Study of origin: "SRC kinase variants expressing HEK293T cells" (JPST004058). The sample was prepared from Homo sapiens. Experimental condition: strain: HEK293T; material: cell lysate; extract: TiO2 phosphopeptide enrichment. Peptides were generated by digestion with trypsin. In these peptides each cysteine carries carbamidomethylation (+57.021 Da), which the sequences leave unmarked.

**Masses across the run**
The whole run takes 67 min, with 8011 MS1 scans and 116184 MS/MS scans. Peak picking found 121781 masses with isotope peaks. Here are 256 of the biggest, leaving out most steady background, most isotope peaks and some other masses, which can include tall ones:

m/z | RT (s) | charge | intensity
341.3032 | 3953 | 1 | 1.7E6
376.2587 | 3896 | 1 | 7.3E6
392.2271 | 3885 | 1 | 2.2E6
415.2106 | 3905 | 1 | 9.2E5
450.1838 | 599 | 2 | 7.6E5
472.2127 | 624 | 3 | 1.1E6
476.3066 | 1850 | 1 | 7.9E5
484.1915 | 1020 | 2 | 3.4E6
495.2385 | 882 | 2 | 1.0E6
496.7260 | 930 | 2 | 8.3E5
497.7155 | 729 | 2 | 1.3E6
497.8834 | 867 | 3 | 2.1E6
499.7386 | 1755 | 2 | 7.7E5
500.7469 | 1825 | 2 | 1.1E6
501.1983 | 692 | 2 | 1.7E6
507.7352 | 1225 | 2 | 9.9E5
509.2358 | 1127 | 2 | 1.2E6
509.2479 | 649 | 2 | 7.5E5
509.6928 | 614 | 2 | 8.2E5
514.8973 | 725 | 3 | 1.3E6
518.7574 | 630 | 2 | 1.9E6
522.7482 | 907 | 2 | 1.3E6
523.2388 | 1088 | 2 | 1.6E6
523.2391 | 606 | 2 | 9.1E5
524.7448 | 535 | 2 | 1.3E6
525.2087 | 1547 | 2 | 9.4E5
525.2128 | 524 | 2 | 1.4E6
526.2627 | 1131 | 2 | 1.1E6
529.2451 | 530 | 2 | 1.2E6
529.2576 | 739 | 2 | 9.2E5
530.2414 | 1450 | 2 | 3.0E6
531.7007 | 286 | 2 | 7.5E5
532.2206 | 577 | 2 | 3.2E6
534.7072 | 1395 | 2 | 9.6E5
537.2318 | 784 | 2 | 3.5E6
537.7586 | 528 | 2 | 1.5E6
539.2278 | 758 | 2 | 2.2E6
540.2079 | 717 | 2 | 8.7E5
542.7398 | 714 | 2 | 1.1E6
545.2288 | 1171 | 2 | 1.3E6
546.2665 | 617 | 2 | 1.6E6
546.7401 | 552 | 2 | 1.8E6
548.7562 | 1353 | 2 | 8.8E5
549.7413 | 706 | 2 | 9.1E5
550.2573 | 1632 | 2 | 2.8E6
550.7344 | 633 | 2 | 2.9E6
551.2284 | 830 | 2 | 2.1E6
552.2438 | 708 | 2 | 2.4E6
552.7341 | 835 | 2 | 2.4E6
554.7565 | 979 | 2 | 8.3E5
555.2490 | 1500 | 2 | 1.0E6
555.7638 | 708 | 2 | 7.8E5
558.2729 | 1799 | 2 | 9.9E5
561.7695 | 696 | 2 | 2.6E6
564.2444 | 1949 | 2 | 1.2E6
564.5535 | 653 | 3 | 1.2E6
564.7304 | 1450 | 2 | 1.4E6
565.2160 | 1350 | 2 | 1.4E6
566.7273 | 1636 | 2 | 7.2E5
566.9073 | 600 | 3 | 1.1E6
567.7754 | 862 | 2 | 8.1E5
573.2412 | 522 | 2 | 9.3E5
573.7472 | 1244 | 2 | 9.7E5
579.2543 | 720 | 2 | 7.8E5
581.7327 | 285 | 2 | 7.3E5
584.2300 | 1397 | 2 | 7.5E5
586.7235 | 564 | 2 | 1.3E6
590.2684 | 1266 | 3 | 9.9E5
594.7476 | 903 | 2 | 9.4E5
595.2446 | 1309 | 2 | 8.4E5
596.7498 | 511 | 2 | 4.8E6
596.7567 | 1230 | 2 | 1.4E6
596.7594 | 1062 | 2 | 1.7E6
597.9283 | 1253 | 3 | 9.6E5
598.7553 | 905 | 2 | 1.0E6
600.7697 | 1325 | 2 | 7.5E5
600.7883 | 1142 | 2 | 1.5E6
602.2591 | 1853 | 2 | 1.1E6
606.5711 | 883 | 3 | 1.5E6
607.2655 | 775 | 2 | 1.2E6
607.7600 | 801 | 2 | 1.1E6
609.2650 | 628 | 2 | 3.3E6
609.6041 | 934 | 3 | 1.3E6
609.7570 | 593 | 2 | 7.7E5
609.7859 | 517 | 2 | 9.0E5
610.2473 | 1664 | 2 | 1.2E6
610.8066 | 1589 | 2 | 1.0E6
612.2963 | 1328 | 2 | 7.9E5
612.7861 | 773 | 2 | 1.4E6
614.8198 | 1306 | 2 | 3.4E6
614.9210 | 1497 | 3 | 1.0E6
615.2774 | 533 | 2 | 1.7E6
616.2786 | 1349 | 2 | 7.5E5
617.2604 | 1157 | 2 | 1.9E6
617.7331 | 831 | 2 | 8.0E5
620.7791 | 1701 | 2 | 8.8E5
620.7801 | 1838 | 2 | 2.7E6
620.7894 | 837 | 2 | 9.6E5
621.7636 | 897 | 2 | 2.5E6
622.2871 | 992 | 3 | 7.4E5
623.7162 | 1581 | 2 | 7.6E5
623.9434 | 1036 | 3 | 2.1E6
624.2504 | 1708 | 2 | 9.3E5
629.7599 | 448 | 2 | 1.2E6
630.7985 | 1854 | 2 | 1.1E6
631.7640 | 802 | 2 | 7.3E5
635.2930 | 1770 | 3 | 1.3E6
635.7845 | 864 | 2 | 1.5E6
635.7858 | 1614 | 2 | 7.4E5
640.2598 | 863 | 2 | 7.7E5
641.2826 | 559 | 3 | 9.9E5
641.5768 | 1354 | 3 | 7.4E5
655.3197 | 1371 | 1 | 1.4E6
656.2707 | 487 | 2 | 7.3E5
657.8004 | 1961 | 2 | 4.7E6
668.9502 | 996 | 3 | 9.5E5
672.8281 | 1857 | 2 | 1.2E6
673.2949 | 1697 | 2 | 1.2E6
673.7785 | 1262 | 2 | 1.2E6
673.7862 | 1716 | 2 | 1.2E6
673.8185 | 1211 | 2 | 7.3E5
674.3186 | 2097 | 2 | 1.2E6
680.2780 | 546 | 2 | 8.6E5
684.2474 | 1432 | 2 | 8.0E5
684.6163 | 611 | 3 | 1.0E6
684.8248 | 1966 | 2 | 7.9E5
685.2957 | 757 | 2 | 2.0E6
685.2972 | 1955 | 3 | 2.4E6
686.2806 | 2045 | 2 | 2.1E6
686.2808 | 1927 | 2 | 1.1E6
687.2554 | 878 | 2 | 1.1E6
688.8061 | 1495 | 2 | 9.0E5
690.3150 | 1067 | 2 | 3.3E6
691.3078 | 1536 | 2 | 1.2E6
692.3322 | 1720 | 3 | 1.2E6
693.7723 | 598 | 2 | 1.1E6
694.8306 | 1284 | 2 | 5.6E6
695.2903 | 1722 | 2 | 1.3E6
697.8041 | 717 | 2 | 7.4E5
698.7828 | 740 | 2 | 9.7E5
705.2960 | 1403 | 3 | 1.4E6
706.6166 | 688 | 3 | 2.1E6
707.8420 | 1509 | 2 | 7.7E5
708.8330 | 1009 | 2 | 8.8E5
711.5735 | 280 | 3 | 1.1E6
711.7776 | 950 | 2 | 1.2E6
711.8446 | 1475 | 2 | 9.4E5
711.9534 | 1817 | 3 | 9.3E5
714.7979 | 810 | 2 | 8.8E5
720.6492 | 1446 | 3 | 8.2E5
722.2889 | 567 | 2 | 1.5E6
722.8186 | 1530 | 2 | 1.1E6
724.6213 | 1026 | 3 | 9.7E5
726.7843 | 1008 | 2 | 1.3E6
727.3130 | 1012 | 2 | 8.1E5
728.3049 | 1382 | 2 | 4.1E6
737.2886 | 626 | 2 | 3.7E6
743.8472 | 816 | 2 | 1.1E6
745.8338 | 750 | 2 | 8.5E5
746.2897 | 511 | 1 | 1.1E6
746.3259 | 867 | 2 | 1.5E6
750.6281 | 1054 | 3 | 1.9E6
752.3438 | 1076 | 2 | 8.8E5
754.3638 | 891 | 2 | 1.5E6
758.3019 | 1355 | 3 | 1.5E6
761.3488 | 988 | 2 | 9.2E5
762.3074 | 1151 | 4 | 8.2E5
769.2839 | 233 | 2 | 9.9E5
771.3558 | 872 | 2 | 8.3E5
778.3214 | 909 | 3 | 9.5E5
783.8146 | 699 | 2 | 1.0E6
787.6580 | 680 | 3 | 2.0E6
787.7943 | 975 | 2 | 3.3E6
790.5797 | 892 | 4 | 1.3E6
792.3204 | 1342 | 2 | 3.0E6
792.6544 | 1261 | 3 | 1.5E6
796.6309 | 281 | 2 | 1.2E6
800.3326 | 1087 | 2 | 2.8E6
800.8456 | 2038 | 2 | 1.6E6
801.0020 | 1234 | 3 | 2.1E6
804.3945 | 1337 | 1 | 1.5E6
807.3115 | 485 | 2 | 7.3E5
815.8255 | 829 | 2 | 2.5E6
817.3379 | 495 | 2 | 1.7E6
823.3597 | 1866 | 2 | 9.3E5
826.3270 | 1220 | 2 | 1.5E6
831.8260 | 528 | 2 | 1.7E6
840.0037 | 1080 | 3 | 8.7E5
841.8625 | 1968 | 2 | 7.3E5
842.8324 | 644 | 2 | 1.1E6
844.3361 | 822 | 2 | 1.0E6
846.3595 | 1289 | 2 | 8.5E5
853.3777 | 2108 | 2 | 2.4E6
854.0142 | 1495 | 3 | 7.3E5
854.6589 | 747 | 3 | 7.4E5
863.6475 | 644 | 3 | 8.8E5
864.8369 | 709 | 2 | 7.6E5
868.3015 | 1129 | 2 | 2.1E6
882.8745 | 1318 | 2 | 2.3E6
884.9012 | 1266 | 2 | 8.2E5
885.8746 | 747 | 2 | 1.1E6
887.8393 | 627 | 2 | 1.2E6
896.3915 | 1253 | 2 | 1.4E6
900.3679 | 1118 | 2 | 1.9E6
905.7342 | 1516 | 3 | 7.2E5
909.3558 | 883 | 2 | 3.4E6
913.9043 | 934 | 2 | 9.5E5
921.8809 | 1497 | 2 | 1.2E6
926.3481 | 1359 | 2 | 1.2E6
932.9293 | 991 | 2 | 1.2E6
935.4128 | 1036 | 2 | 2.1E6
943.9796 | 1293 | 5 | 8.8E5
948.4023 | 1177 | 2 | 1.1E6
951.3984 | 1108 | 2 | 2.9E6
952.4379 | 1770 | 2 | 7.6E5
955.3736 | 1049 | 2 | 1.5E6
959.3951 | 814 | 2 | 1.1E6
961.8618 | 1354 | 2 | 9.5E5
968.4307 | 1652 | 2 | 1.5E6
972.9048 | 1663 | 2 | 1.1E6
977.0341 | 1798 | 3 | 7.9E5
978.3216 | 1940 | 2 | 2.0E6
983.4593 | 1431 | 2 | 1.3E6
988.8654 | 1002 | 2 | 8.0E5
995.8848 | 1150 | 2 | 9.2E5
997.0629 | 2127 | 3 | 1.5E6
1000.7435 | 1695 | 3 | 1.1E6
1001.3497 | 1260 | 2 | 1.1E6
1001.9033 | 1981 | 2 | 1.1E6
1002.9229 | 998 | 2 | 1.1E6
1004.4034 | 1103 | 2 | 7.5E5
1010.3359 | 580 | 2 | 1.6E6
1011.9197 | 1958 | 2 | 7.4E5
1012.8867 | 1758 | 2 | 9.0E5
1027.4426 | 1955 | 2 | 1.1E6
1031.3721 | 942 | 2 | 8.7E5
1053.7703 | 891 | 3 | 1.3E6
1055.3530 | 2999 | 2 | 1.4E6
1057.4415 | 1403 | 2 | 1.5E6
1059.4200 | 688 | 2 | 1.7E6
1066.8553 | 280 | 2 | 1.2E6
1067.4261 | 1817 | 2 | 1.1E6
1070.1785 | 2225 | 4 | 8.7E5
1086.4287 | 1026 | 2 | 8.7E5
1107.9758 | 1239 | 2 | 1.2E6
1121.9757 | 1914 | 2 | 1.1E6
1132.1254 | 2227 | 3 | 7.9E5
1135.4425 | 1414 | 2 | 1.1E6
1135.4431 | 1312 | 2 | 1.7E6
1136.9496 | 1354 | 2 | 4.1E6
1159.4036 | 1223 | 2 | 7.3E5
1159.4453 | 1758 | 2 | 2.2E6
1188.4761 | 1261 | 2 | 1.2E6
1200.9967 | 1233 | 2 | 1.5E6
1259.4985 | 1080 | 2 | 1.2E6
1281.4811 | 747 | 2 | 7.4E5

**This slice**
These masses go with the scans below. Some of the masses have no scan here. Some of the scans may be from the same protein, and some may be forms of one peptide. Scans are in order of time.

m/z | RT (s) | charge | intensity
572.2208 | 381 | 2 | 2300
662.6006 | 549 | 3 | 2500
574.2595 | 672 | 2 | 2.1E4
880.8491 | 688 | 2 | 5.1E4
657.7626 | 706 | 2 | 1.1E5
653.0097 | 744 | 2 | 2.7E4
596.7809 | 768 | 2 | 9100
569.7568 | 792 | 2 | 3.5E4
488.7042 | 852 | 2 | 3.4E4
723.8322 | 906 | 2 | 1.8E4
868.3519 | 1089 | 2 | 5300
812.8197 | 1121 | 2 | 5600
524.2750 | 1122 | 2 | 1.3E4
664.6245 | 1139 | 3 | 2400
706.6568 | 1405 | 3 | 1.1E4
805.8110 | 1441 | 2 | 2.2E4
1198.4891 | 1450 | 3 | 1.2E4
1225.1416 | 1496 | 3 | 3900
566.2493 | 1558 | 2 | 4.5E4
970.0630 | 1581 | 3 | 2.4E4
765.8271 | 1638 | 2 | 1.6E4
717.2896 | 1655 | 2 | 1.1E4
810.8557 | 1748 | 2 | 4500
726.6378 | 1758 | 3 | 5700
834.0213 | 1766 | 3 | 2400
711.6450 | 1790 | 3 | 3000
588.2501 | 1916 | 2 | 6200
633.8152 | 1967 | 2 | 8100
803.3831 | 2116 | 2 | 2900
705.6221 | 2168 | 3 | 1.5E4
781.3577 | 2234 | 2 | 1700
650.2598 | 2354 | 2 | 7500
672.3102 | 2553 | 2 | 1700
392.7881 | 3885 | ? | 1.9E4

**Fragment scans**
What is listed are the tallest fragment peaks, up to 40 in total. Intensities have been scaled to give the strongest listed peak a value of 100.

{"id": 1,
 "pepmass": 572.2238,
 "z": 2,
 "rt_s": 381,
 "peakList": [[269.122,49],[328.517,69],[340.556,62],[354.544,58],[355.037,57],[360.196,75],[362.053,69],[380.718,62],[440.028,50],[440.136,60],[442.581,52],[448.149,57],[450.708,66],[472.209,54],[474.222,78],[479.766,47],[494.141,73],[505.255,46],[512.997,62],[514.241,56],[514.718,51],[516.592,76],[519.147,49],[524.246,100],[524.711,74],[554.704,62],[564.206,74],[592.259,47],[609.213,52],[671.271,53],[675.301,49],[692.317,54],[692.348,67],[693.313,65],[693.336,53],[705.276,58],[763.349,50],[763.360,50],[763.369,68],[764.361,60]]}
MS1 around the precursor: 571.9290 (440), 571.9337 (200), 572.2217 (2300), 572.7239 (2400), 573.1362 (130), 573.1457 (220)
Interpreted peaks:
y4-17: 474.222
y3: 360.196
y8^2: 450.708
y6: 692.317
y7: 763.349
y6-17: 675.301
Sequence: Y(ph)HANSMGQR, very high

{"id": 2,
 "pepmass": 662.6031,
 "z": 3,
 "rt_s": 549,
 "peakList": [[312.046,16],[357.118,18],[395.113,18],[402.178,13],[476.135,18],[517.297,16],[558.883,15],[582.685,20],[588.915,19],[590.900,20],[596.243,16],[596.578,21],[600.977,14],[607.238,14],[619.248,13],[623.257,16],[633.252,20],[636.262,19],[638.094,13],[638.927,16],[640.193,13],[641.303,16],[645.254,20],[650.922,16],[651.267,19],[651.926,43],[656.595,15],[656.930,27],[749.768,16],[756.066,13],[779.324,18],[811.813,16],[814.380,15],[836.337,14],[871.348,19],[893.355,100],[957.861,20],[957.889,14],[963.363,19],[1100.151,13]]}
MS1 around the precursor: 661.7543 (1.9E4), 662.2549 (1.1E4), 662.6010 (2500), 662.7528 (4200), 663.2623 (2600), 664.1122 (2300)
Interpreted peaks:
y14^2: 893.355
prec-17^3: 656.930
prec-18^3: 656.595
y15^2: 957.889
y13^2: 836.337
Sequence: AENDDTY(ph)KDDVNHNQK, low

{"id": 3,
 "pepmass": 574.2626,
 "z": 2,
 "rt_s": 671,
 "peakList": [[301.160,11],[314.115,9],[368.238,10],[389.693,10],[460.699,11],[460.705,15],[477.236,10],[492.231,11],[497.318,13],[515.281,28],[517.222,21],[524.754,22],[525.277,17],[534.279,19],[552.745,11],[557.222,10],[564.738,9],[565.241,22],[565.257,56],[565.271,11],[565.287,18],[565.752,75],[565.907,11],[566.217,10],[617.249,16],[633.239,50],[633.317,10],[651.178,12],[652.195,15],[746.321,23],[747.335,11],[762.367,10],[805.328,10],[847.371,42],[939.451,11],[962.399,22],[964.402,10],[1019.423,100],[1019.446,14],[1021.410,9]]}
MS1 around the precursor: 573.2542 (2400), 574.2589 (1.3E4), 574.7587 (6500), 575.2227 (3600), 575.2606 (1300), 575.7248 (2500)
Interpreted peaks:
y8: 1019.423
prec-17^2: 565.752
prec-18^2: 565.257
y4: 633.239
y6: 847.371
b5: 515.281
y5: 746.321
y7: 962.399
prec-98^2: 525.277
Sequence: KGDTIY(ph)NTR, very high

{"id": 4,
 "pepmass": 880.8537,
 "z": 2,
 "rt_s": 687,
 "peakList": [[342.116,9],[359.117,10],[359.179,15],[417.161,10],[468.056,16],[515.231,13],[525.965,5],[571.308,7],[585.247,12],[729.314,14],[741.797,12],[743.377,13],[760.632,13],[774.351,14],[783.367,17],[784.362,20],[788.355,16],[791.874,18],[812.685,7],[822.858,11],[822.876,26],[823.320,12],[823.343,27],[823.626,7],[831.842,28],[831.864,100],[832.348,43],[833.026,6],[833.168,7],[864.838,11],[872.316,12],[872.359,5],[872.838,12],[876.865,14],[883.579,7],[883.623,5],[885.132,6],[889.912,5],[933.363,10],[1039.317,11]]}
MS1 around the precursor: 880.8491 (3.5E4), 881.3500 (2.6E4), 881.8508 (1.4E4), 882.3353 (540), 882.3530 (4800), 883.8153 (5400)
Interpreted peaks:
prec-98^2: 831.864
y13^2: 823.343
y13-98^2: 774.351
y4: 585.247
b3: 359.117
y2: 342.116
Sequence: DQDLASCDRDRSS(ph)R, low; else DQDLASCDRDRS(ph)SR, very low; else DQDLAS(ph)CDRDRSSR, very low

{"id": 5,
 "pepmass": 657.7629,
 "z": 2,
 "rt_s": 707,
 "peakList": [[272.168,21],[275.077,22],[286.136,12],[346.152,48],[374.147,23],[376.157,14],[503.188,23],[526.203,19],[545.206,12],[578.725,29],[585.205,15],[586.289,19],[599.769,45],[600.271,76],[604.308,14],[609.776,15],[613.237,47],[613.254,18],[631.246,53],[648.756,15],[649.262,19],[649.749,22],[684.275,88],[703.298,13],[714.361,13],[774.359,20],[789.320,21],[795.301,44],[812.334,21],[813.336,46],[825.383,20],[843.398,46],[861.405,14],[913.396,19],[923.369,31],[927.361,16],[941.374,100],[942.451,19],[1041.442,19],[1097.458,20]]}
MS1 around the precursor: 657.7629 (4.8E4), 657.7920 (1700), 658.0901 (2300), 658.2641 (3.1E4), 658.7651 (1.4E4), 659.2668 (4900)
Interpreted peaks:
y8: 941.374
y6: 684.275
b6: 631.246
a4: 346.152
y5: 613.237
y8-98: 843.398
y7-17: 795.301
y8-18: 923.369
b4: 374.147
b5: 503.188
b3: 275.077
y7: 812.334
b8: 789.320
y2: 272.168
y10: 1097.458
prec-18^2 iso1: 649.262
y4: 526.203
y9-98: 942.451
y6-98: 586.289
prec-18^2: 648.756
y7-98: 714.361
Sequence: CGGVEQASSS(ph)PR, high; else CGGVEQASS(ph)SPR, very low

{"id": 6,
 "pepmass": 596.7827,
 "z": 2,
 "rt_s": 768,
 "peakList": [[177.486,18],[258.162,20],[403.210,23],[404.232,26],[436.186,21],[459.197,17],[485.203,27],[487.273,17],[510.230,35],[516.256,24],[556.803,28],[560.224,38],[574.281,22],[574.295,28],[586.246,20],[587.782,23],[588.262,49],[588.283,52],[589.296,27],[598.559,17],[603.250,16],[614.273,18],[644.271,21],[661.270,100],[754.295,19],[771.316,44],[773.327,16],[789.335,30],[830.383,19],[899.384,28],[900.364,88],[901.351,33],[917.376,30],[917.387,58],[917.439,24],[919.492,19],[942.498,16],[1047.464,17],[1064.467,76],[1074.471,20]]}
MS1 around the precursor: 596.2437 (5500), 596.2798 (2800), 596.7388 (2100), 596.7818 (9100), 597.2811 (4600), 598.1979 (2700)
Interpreted peaks:
y5: 661.270
y7-17: 900.364
y8: 1064.467
y7: 917.387
prec-17^2: 588.262
y6-18: 771.316
y4: 560.224
y6: 789.335
y7-18: 899.384
b3: 404.232
prec-18^2: 587.782
b2-18: 258.162
y7^2: 459.197
Sequence: KFQQTAAY(ph)R, very high

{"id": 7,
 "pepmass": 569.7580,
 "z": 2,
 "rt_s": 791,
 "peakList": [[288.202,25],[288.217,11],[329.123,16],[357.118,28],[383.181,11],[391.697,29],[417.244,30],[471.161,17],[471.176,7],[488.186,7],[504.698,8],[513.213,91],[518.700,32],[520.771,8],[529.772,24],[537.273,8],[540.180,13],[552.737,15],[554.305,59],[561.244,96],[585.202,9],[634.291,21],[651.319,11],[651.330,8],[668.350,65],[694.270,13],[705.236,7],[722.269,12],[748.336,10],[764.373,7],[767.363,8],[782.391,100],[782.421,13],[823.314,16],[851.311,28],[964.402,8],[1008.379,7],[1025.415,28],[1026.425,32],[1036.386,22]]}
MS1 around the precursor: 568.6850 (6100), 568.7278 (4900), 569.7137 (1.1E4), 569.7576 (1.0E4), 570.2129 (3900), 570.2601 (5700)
Interpreted peaks:
y6: 782.391
prec-17^2: 561.244
y7^2: 513.213
y5: 668.350
y4: 554.305
y7 iso1: 1026.425
y3: 417.244
y6^2: 391.697
b6: 851.311
b2: 357.118
y7: 1025.415
y2: 288.202
b3: 471.161
a2: 329.123
a6: 823.314
a5: 694.270
b5: 722.269
y5-17: 651.319
y6-17^2: 383.181
b4: 585.202
prec-98^2: 520.771
b7: 964.402
y4-17: 537.273
y7-17^2: 504.698
b5-17: 705.236
y7-17: 1008.379
y6-18: 764.373
Sequence: LY(ph)NNHEIR, very high

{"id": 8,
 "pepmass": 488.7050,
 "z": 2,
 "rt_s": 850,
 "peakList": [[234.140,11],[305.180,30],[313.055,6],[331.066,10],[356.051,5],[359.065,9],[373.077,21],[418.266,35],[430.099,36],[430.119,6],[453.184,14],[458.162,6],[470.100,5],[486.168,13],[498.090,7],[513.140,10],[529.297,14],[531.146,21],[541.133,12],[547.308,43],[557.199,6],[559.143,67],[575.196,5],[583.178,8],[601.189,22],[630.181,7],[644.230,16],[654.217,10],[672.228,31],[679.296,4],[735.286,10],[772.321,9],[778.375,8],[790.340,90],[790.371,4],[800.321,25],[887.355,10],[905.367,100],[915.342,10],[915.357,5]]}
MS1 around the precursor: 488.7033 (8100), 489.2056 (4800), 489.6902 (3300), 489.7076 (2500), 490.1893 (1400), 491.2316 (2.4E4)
Interpreted peaks:
y7: 905.367
y6: 790.340
b4: 559.143
y5: 547.308
b3: 430.099
y4: 418.266
b5: 672.228
y3: 305.180
DY(ph)EI internal: 601.189
Y(ph)E internal: 373.077
a4: 531.146
a5: 644.230
y7^2: 453.184
y5-18: 529.297
b4-18: 541.133
b5-18: 654.217
y7-18: 887.355
DY(ph)-28 internal: 331.066
DY(ph) internal: 359.065
y6-18: 772.321
Y(ph)EIA internal: 557.199
Sequence: ADY(ph)EIASK, very high

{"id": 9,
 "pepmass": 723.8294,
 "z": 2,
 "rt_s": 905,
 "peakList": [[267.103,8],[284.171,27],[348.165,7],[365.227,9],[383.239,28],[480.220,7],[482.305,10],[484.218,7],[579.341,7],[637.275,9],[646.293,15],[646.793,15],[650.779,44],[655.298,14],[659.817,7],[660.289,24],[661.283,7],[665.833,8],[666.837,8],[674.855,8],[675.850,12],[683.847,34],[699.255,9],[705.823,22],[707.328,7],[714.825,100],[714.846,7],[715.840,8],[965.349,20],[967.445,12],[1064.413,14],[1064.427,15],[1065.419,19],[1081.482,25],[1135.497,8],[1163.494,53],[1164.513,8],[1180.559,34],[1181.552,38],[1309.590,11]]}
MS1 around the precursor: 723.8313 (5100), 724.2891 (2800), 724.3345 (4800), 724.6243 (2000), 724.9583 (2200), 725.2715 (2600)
Interpreted peaks:
prec-18^2: 714.825
b9: 1163.494
b10^2: 650.779
y9: 1180.559
y3: 383.239
y2: 284.171
y8: 1081.482
b7: 965.349
b8 iso1: 1065.419
y10-17^2: 646.793
y10-18^2: 646.293
b8: 1064.413
y10^2: 655.298
y7: 967.445
y10: 1309.590
y4: 482.305
y3-18: 365.227
a9: 1135.497
y7^2: 484.218
b4: 480.220
b3-18: 348.165
Sequence: HEVNY(ph)QNVVHK, very high

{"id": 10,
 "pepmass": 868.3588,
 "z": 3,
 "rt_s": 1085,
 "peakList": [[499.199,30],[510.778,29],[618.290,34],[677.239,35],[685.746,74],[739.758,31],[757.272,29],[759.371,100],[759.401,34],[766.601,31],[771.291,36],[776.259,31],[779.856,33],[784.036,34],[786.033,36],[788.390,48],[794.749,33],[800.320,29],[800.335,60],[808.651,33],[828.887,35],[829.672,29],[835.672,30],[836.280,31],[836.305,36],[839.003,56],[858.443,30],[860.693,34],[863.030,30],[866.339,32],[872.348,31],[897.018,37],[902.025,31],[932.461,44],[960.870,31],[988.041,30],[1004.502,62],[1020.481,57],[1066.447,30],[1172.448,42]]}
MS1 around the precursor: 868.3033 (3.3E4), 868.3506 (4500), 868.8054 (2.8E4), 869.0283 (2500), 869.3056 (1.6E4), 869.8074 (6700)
Interpreted peaks:
y8: 788.390
y10: 932.461
b15^2: 836.305
b13^2: 757.272
Sequence: QRAS(ph)QDTEDEESGASGSDSGGSPLR, very low; else QRASQDT(ph)EDEESGASGSDSGGSPLR, very low; else QRASQDTEDEES(ph)GASGSDSGGSPLR, very low; else QRASQDTEDEESGAS(ph)GSDSGGSPLR, very low

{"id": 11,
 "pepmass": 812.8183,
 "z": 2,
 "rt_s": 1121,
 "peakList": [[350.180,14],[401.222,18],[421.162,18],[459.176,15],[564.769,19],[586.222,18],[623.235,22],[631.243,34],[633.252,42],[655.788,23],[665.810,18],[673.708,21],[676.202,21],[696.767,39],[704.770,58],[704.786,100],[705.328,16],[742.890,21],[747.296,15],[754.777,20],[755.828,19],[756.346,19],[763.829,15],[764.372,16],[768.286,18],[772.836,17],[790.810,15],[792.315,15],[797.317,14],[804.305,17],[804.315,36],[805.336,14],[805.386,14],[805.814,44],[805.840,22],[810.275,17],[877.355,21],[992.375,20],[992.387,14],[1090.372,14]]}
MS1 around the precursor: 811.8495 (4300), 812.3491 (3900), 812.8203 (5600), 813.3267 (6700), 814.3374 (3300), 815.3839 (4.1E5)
Interpreted peaks:
y11^2: 704.786
b6: 633.252
y10^2: 631.243
y6: 877.355
y3-17: 401.222
prec-17^2: 804.305
prec-98^2: 763.829
y8-17: 1090.372
y7: 992.387
Sequence: TDFGPDDDTY(ph)RSR, low; else TDFGPDDDTYRS(ph)R, very low; else TDFGPDDDT(ph)YRSR, very low

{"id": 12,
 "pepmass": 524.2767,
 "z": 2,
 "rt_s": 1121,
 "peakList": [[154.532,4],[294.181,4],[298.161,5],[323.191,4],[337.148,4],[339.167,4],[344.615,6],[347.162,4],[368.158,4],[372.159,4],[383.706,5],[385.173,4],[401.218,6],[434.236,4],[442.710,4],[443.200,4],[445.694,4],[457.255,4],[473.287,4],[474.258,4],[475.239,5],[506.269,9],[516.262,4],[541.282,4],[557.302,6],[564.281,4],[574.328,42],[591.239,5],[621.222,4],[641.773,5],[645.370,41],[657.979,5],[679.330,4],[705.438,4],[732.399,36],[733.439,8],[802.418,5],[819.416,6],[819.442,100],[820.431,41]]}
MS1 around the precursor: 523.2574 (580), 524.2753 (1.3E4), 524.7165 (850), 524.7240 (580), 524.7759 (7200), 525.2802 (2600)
Interpreted peaks:
y8: 819.442
y5: 574.328
y6: 645.370
y7: 732.399
y5-17: 557.302
y8-18^2: 401.218
y8-17: 802.418
y4: 473.287
b4-18: 385.173
y6^2: 323.191
Sequence: EVSSATNALR, very high

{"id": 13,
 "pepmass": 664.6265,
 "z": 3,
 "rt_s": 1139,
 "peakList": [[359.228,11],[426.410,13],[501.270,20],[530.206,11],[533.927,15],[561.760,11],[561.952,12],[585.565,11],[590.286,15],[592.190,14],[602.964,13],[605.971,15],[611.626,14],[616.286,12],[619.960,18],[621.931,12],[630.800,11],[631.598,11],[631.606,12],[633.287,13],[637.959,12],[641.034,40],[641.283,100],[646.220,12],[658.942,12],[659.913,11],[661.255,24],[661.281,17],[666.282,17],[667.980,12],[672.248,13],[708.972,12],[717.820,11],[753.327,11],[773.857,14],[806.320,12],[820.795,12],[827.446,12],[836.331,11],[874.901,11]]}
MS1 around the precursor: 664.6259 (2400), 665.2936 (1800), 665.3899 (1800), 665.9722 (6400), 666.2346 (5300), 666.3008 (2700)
Interpreted peaks:
y4: 501.270
y5: 616.286
prec-17^3: 658.942
y13^2: 753.327
Sequence: EEEVERPVSS(ph)PGDPEQK, low; else EEEVERPVS(ph)SPGDPEQK, very low

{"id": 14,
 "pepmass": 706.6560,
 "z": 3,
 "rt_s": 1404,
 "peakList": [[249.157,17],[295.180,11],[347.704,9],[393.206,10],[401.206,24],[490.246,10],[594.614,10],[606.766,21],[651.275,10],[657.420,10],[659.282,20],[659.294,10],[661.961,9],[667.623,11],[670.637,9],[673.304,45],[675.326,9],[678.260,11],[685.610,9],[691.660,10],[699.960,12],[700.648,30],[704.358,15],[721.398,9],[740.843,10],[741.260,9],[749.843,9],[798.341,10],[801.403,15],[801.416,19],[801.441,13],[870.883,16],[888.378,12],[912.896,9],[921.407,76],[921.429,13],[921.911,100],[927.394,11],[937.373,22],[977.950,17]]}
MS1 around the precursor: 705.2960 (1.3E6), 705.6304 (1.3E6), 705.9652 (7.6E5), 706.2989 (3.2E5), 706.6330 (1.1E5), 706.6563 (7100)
Interpreted peaks:
y16^2 iso1: 921.911
y16^2: 921.407
prec-18^3: 700.648
y8^2: 401.206
y11^2: 606.766
b10^2: 659.282
y8: 801.416
a2: 249.157
y17^2: 977.950
y15^2: 870.883
y7: 704.358
y16-17^2: 912.896
Sequence: YLTNEREPY(ph)APGTEGNVK, high

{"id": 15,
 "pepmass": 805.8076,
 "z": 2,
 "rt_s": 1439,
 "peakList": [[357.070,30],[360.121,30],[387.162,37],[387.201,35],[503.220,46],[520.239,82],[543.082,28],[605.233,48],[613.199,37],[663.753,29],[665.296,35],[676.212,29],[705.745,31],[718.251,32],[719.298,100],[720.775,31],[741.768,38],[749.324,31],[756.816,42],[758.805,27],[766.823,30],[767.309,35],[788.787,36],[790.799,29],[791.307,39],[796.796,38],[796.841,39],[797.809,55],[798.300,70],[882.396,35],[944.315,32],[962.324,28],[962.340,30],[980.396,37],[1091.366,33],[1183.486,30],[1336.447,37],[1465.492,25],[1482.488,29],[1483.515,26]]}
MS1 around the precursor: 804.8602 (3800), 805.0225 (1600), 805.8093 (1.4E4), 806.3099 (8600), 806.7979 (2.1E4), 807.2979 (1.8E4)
Interpreted peaks:
y5: 719.298
b4: 520.239
y3: 503.220
prec-98^2: 756.816
prec-18^2: 796.796
y10^2: 741.768
b3-18: 387.201
y7: 1091.366
y6-18: 944.315
y10: 1482.488
b9^2: 676.212
y6: 962.324
y10-17: 1465.492
Sequence: KFEDEY(ph)SEY(ph)LK, very high

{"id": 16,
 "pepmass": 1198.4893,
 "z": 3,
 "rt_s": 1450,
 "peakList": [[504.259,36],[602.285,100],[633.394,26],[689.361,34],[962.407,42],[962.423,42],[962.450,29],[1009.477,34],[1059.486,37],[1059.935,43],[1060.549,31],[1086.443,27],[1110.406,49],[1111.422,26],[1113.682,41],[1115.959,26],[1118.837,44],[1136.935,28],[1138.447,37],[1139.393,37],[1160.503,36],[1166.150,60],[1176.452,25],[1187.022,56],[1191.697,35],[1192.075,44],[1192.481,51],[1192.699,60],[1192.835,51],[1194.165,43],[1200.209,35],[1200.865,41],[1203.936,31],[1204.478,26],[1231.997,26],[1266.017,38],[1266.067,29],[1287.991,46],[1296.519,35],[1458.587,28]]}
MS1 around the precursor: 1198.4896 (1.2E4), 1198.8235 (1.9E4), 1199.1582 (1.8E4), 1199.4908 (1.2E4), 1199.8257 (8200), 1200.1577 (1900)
Interpreted peaks:
y10^2: 602.285
prec-18^3: 1192.481
y22-17^2: 1287.991
y8: 962.423
b20^2: 1139.393
y19^2: 1138.447
y22^2: 1296.519
b14-18: 1458.587
Sequence: KGNENQDESQTSASSCDET(ph)EIQISNQEEAER, very low; else KGNENQDESQTS(ph)ASSCDETEIQISNQEEAER, very low; else KGNENQDESQTSAS(ph)SCDETEIQISNQEEAER, very low; else KGNENQDESQTSASS(ph)CDETEIQISNQEEAER, very low

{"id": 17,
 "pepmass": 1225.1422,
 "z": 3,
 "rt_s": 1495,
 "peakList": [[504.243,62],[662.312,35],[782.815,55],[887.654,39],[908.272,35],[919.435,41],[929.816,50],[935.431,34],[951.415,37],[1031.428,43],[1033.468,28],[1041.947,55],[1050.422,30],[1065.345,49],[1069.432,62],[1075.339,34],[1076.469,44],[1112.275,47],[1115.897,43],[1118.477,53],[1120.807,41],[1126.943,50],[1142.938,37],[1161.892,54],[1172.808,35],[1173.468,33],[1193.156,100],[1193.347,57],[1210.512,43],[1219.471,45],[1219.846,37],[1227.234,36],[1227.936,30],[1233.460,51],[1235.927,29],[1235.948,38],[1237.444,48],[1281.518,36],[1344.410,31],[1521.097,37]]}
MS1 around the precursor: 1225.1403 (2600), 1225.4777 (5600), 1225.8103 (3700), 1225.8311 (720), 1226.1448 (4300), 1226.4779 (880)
Interpreted peaks:
y4: 504.243
prec-17^3: 1219.471
y18^2: 1142.938
b26^2: 1521.097
y17-98^2: 1050.422
Sequence: KGNENQDESQTSASSCDET(ph)EIQIS(ph)NQEEAER, very low; else KGNENQDESQTSASS(ph)CDETEIQIS(ph)NQEEAER, very low; else KGNENQDES(ph)QTSASSCDETEIQIS(ph)NQEEAER, very low; else KGNENQDESQTS(ph)ASSCDETEIQIS(ph)NQEEAER, very low

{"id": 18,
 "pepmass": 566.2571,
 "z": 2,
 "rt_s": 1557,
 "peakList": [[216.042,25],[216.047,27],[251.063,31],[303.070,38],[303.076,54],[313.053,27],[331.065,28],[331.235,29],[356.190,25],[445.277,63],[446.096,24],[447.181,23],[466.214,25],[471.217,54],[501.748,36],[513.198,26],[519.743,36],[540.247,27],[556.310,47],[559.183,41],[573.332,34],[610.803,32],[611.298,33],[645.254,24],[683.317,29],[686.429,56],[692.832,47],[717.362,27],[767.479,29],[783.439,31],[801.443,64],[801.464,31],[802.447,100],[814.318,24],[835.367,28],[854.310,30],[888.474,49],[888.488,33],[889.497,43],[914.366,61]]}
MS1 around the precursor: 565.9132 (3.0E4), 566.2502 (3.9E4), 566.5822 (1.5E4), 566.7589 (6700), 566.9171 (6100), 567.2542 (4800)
Interpreted peaks:
y7: 801.443
y4: 445.277
b7: 914.366
y6: 686.429
DLQN internal: 471.217
a2: 303.076
y8: 888.474
y5-17: 556.310
b4: 559.183
y5: 573.332
y7-18: 783.439
y3: 331.235
b2: 331.065
b2-18: 313.053
a1: 216.042
b3: 446.096
Sequence: Y(ph)SDLQNLAK, very high

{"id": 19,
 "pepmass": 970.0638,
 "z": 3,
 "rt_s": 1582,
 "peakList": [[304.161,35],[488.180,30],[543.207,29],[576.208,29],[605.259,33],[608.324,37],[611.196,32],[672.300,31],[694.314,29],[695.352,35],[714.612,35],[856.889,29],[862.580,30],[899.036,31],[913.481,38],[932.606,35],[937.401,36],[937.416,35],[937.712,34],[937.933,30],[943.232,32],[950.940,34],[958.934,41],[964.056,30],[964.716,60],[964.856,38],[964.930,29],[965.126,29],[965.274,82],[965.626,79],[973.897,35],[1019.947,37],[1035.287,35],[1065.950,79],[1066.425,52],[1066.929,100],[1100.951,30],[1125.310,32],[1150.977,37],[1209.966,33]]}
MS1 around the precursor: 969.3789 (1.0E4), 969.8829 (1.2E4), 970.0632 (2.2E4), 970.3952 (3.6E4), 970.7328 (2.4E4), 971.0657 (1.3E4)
Interpreted peaks:
y18^2: 1065.950
prec-98^3: 937.401
y16^2: 973.897
y21^2: 1209.966
prec-18^3: 964.056
y19-17^2: 1100.951
Sequence: VDSSTNSSPSPQQSESLS(ph)PAHTS(ph)DFR, very low; else VDSSTNSSPSPQQSES(ph)LS(ph)PAHTSDFR, very low; else VDSSTNSSPSPQQS(ph)ESLS(ph)PAHTSDFR, very low; else VDSSTNSSPSPQQSESLS(ph)PAHT(ph)SDFR, very low

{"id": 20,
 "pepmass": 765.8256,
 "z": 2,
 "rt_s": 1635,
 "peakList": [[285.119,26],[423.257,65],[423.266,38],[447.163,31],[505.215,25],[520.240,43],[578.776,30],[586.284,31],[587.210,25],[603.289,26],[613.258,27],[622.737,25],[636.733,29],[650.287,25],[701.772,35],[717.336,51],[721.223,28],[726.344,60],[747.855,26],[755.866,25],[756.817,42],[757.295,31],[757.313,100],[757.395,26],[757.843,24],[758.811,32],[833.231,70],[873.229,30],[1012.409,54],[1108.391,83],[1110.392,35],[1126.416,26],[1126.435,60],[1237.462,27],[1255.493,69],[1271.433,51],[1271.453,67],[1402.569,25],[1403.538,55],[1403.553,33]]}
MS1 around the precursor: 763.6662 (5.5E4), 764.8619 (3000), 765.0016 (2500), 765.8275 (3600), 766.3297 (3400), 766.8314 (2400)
Against scan 15, this peptide measures about 79.96 Da lighter. The peaks in common include scan 15's b4. Shifted by that mass, divided by the ion's charge: that scan's y3 to 423.257, y10^2 to 701.772.
Interpreted peaks:
prec-17^2: 757.313
b8: 1108.391
y9: 1255.493
b9: 1271.453
y3: 423.257
y8: 1126.435
b4: 520.240
prec-18^2: 756.817
y10^2: 701.772
y9-18: 1237.462
y10: 1402.569
Sequence: KFEDEY(ph)SEYLK, very high

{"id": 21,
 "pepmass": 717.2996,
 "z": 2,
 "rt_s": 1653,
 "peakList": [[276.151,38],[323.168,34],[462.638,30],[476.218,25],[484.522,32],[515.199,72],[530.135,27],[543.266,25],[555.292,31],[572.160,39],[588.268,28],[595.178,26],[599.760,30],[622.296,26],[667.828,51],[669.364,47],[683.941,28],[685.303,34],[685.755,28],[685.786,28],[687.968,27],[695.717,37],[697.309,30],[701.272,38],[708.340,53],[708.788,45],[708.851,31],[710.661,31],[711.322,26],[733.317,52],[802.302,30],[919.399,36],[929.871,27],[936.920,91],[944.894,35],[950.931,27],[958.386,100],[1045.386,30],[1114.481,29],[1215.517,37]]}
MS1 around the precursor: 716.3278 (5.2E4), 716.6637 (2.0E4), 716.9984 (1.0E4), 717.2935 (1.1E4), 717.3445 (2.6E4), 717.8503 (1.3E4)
Interpreted peaks:
y6: 958.386
y3: 515.199
b7: 733.317
prec-17^2: 708.788
y4: 701.272
y9: 1215.517
b8: 919.399
prec-64^2: 685.303
y9-17^2: 599.760
y8: 1114.481
b5: 476.218
Sequence: AM(ox)TGVEQWPY(ph)R, very high

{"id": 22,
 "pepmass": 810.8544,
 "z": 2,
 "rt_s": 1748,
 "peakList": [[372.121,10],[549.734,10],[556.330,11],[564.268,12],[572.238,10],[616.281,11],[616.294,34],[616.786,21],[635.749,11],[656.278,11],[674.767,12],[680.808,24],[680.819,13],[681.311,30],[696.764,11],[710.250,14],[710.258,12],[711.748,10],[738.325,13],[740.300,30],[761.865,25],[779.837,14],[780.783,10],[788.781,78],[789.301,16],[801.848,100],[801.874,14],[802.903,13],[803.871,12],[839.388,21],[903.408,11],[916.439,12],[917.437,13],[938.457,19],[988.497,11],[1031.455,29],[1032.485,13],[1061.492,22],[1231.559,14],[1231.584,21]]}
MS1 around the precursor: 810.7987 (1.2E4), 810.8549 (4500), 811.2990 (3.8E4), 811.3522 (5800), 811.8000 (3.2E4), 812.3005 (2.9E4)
Interpreted peaks:
prec-18^2: 801.848
y9^2: 616.294
y10^2 iso1: 681.311
y7: 1031.455
prec-98^2: 761.865
y10^2: 680.808
y9: 1231.584
y6 iso1: 917.437
y6: 916.439
y8-17^2: 564.268
b3-18: 372.121
b5-18: 572.238
Sequence: EMESIDQY(ph)IERK, high

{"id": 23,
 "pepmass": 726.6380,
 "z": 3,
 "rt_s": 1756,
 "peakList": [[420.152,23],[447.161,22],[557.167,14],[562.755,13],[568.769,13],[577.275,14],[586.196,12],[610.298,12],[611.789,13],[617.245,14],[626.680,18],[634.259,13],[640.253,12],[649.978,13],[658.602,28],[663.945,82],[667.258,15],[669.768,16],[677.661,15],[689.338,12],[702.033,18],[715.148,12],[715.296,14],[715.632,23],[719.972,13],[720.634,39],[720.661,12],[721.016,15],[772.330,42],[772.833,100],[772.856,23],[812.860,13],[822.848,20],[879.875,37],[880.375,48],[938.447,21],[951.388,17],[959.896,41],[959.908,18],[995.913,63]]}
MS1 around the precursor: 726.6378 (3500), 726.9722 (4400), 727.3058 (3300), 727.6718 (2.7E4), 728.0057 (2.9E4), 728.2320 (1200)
Interpreted peaks:
y14^2 iso1: 880.375
y12^2: 772.330
y15^2: 959.896
prec-18^3: 720.634
y14^2: 879.875
b4: 420.152
TACN internal: 447.161
y13^2: 822.848
y15-17^2: 951.388
y10^2: 667.258
y11-17^2: 715.296
Sequence: STACNTPLSNFESHQNY(ph)K, low; else STACNTPLSNFES(ph)HQNYK, very low; else STACNTPLS(ph)NFESHQNYK, very low

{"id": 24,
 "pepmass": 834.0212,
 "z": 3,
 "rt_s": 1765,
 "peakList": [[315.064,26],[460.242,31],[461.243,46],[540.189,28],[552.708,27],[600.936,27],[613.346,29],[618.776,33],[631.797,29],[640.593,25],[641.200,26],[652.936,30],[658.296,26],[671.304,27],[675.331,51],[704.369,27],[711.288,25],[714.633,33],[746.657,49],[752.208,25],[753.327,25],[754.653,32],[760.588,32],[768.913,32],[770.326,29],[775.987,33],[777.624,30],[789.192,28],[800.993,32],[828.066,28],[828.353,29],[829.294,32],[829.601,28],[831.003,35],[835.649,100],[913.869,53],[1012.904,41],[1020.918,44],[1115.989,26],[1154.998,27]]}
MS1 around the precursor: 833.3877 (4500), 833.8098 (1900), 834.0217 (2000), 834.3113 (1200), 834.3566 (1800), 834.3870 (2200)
Interpreted peaks:
y7: 675.331
b18^2: 1020.918
y5: 460.242
prec-17^3: 828.353
y7-17: 658.296
b13-17^2: 711.288
Sequence: QGADREES(ph)PMTGVCVQQSPVASS, very low; else QGADREESPMTGVCVQQS(ph)PVASS, very low; else QGADREESPMT(ph)GVCVQQSPVASS, very low

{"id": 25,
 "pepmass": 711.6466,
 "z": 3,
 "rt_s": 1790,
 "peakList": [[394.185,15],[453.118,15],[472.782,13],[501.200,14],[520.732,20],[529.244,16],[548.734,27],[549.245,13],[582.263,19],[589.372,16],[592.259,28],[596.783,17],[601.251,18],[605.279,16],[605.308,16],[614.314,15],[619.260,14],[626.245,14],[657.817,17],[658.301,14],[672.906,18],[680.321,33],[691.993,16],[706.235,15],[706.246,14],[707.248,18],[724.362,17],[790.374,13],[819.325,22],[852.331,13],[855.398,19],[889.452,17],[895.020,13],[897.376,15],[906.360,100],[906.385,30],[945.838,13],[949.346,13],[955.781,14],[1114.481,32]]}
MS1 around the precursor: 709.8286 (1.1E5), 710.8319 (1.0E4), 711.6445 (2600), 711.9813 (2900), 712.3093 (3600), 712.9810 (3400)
Interpreted peaks:
y7: 906.360
b11: 1114.481
b11-18^2: 548.734
y6: 819.325
y10^2: 582.263
b8: 855.398
b7: 724.362
b10^2: 529.244
b12-18^2: 605.279
y5: 706.246
Sequence: IIHGSESMDSGISLDNSY(ph)K, high

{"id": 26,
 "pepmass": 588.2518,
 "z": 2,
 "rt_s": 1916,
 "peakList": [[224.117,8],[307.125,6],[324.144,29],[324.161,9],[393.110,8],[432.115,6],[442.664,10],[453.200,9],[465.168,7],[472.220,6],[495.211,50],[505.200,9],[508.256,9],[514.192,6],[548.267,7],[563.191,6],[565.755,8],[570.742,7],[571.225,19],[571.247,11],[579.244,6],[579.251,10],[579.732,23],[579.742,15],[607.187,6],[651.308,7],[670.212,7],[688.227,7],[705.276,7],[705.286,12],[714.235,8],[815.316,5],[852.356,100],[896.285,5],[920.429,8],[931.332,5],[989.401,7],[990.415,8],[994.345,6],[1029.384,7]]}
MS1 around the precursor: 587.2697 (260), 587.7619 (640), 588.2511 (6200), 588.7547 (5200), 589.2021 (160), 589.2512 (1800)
Interpreted peaks:
y6: 852.356
y7^2: 495.211
b2: 324.144
prec-17^2: 579.732
y5: 705.286
b3-18: 453.200
b4: 714.235
y7: 989.401
b7: 1029.384
prec-18^2: 579.244
Sequence: WHFY(ph)DTVK, very high

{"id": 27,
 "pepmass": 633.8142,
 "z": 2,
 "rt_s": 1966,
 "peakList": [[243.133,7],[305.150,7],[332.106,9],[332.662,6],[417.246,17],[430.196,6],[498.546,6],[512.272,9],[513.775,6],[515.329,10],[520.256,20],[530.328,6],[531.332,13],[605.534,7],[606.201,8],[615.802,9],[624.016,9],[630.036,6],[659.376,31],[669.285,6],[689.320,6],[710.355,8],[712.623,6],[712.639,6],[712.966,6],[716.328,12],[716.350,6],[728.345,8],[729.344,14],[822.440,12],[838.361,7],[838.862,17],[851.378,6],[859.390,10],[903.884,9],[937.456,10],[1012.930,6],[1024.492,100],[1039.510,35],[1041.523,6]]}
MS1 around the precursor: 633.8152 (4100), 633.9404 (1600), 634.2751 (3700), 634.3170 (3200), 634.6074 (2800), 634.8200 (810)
Interpreted peaks:
y8: 1024.492
y5: 659.376
y3: 417.246
y6: 822.440
y7: 937.456
ESD internal: 332.106
b2: 243.133
y4: 530.328
Sequence: LESDYEILER, very high

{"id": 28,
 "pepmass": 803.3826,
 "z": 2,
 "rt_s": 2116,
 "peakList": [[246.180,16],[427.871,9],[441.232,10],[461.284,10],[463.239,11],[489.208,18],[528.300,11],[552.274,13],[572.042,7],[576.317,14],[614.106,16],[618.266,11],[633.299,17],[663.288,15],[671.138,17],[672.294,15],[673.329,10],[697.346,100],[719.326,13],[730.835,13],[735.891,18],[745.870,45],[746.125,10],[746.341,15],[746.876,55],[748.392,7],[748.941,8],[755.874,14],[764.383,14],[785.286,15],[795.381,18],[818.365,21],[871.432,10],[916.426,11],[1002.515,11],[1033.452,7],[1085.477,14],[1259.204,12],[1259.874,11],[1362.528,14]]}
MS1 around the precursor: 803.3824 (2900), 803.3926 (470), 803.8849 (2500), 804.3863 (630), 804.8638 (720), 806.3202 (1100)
Interpreted peaks:
y11^2: 697.346
y12^2: 745.870
y6: 818.365
y3: 489.208
y2: 246.180
b5: 576.317
b4: 463.239
y4: 618.266
b8-18: 871.432
b6-18: 673.329
Sequence: DPHLLDPTVEY(ph)VK, very high

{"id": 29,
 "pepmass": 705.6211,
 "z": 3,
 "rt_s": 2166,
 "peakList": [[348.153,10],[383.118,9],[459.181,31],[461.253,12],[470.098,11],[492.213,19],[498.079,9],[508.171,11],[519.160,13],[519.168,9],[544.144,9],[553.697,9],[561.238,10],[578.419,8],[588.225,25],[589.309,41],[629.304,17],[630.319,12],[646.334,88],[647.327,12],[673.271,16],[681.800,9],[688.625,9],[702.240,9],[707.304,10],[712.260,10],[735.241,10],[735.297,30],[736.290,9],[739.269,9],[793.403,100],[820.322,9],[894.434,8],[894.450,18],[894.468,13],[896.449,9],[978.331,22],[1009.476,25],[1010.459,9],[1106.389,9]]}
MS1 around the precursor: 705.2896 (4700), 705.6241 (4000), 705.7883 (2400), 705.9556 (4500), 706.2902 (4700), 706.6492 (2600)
Interpreted peaks:
y6: 793.403
y5: 646.334
y4: 589.309
b4: 459.181
b6: 735.297
y8: 1009.476
b5: 588.225
b7: 978.331
QDTF internal: 492.213
y7: 894.450
y5-17: 629.304
y3: 461.253
a6: 707.304
FY(ph)Q internal: 519.168
b8: 1106.389
y12-17^2: 820.322
Sequence: SENQEFY(ph)QDTFGQQWK, very high

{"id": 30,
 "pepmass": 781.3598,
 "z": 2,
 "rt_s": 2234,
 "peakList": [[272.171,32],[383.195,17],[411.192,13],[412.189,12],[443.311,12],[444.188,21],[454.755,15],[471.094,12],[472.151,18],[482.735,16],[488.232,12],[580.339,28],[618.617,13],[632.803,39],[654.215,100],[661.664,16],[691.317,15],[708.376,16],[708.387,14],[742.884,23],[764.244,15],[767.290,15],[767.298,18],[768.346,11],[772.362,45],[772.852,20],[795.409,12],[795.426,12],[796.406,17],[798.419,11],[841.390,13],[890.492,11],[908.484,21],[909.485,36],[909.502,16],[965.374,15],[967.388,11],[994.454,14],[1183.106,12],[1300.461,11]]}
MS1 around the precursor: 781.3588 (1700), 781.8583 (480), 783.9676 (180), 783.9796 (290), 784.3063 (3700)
Interpreted peaks:
b5: 654.215
y10^2: 632.803
y2: 272.171
y8: 908.484
b6: 767.298
y6: 708.376
y7: 795.409
Sequence: (pyro)-QADLY(ph)ISEGLHPR, very high

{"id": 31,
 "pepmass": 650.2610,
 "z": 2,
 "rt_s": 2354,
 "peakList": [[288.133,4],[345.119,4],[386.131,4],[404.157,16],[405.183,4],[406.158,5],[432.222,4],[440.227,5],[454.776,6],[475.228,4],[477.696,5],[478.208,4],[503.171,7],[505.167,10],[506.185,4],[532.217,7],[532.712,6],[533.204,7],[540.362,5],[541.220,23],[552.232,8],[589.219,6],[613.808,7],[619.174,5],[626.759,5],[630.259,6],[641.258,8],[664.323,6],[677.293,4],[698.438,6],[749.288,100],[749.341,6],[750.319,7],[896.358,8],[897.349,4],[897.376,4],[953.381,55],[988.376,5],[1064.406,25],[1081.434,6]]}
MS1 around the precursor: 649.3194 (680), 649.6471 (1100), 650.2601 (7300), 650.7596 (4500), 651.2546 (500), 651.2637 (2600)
Interpreted peaks:
y5: 749.288
y7: 953.381
y8-17: 1064.406
y8^2: 541.220
b4: 404.157
y3: 505.167
y6: 896.358
prec-18^2: 641.258
y8-18^2: 532.217
y8: 1081.434
y8-17^2: 532.712
Sequence: SMQGFPFY(ph)DK, very high

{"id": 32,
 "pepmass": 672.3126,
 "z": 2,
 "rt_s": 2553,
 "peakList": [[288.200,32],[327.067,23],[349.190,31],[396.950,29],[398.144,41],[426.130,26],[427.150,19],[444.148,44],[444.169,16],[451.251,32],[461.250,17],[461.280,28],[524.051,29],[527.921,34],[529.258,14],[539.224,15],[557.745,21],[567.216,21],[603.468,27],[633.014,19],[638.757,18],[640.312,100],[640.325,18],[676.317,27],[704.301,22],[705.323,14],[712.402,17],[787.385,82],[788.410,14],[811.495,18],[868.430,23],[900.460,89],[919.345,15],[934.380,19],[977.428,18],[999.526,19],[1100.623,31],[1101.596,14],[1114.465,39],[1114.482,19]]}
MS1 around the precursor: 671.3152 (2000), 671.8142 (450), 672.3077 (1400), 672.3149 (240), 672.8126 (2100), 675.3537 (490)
Interpreted peaks:
y5: 640.312
y7: 900.460
y6: 787.385
b3: 444.148
y3: 349.190
b2-18: 327.067
b5: 704.301
y8: 999.526
b7-18: 977.428
b4-18: 539.224
Sequence: Y(ph)TVLFYQMAK, very high

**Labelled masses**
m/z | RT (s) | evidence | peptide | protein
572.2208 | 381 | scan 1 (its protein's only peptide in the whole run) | Y(ph)HANSMGQR | HMBOX1 (rests on one peptide)
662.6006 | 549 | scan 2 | AENDDTY(ph)KDDVNHNQK (uncertain) | MAP3K1, if the peptide is right
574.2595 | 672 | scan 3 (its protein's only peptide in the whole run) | KGDTIY(ph)NTR | GFM1 (rests on one peptide)
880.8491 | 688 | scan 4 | DQDLASCDRDRSS(ph)R (site uncertain) | LUC7L2
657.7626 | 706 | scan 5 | CGGVEQASSS(ph)PR (site uncertain) | ZMYM4
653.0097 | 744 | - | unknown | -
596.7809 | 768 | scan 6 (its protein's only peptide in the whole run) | KFQQTAAY(ph)R | LZTFL1 (rests on one peptide)
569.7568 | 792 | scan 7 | LY(ph)NNHEIR | SYNCRIP
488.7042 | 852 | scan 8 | ADY(ph)EIASK | LUC7L2 (or a close relative)
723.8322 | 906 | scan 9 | HEVNY(ph)QNVVHK | ZMYM4
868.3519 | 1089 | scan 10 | QRAS(ph)QDTEDEESGASGSDSGGSPLR (only a guess) | CASC3, if the peptide is right
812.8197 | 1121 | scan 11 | TDFGPDDDTY(ph)RSR (site uncertain) | ZBTB11
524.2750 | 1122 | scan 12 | EVSSATNALR | SNRPA
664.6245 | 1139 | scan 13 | EEEVERPVSS(ph)PGDPEQK (only a guess) | ZZEF1, if the peptide is right
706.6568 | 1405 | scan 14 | YLTNEREPY(ph)APGTEGNVK | ZBTB11
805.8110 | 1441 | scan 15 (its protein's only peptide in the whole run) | KFEDEY(ph)SEY(ph)LK | PPIL3 (rests on one peptide)
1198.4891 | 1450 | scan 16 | KGNENQDESQTSASSCDET(ph)EIQISNQEEAER (only a guess) | NUSAP1, if the peptide is right
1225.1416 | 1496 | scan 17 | KGNENQDESQTSASSCDET(ph)EIQIS(ph)NQEEAER (only a guess) | NUSAP1, if the peptide is right
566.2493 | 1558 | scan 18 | Y(ph)SDLQNLAK | NUSAP1
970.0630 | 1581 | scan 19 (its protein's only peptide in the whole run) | VDSSTNSSPSPQQSESLS(ph)PAHTS(ph)DFR (only a guess) | BCL7B, if the peptide is right (rests on one peptide)
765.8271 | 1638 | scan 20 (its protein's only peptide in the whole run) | KFEDEY(ph)SEYLK | PPIL3 (rests on one peptide)
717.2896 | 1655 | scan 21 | AM(ox)TGVEQWPY(ph)R | CCT3
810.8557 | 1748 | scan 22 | EMESIDQY(ph)IERK | NUSAP1
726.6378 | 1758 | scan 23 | STACNTPLSNFESHQNY(ph)K (site uncertain) | IARS1
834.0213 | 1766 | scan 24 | QGADREES(ph)PMTGVCVQQSPVASS (only a guess) | DYRK1A, if the peptide is right
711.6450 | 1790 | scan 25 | IIHGSESMDSGISLDNSY(ph)K | CASP3
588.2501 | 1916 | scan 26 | WHFY(ph)DTVK | SDHA
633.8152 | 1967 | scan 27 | LESDYEILER | IARS1
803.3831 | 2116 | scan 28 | DPHLLDPTVEY(ph)VK | BCAR3
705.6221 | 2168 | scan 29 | SENQEFY(ph)QDTFGQQWK | SYNCRIP
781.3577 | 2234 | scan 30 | (pyro)-QADLY(ph)ISEGLHPR | CCT6A (or a close relative)
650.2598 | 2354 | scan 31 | SMQGFPFY(ph)DK | SNRPA
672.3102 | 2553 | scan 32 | Y(ph)TVLFYQMAK | ZMYM4
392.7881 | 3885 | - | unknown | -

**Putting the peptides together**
- Scans 4 and 8: 2 peptides of Putative RNA-binding protein Luc7-like 2 (LUC7L2, Q9Y383). These scans cover residues 69-76 and 342-355 of its 392 residues. 1 of the peptides could also come from a close relative.
- Scans 5, 9 and 32: 3 peptides of Zinc finger MYM-type protein 4 (ZMYM4, Q5VZL5). These scans cover residues 455-465, 806-815 and 1232-1243 of its 1548 residues.
- Scans 7 and 29: 2 peptides of Heterogeneous nuclear ribonucleoprotein Q (SYNCRIP, O60506). These scans cover residues 222-229 and 608-623 of its 623 residues.
- Scans 11 and 14: 2 peptides of Zinc finger and BTB domain-containing protein 11 (ZBTB11, O95625). These scans cover residues 13-30 and 494-506 of its 1053 residues.
- Scans 12 and 31: 2 peptides of U1 small nuclear ribonucleoprotein A (SNRPA, P09012). These scans cover residues 61-80 of its 282 residues.
- Scans 18 and 22: 2 peptides of Nucleolar and spindle-associated protein 1 (NUSAP1, Q9BXS6). These scans cover residues 14-22 and 195-206 of its 441 residues. Scans 16 and 17 may belong here too.
- Scans 23 and 27: 2 peptides of Isoleucine--tRNA ligase, cytoplasmic (IARS1, P41252). These scans cover residues 182-199 and 269-278 of its 1262 residues.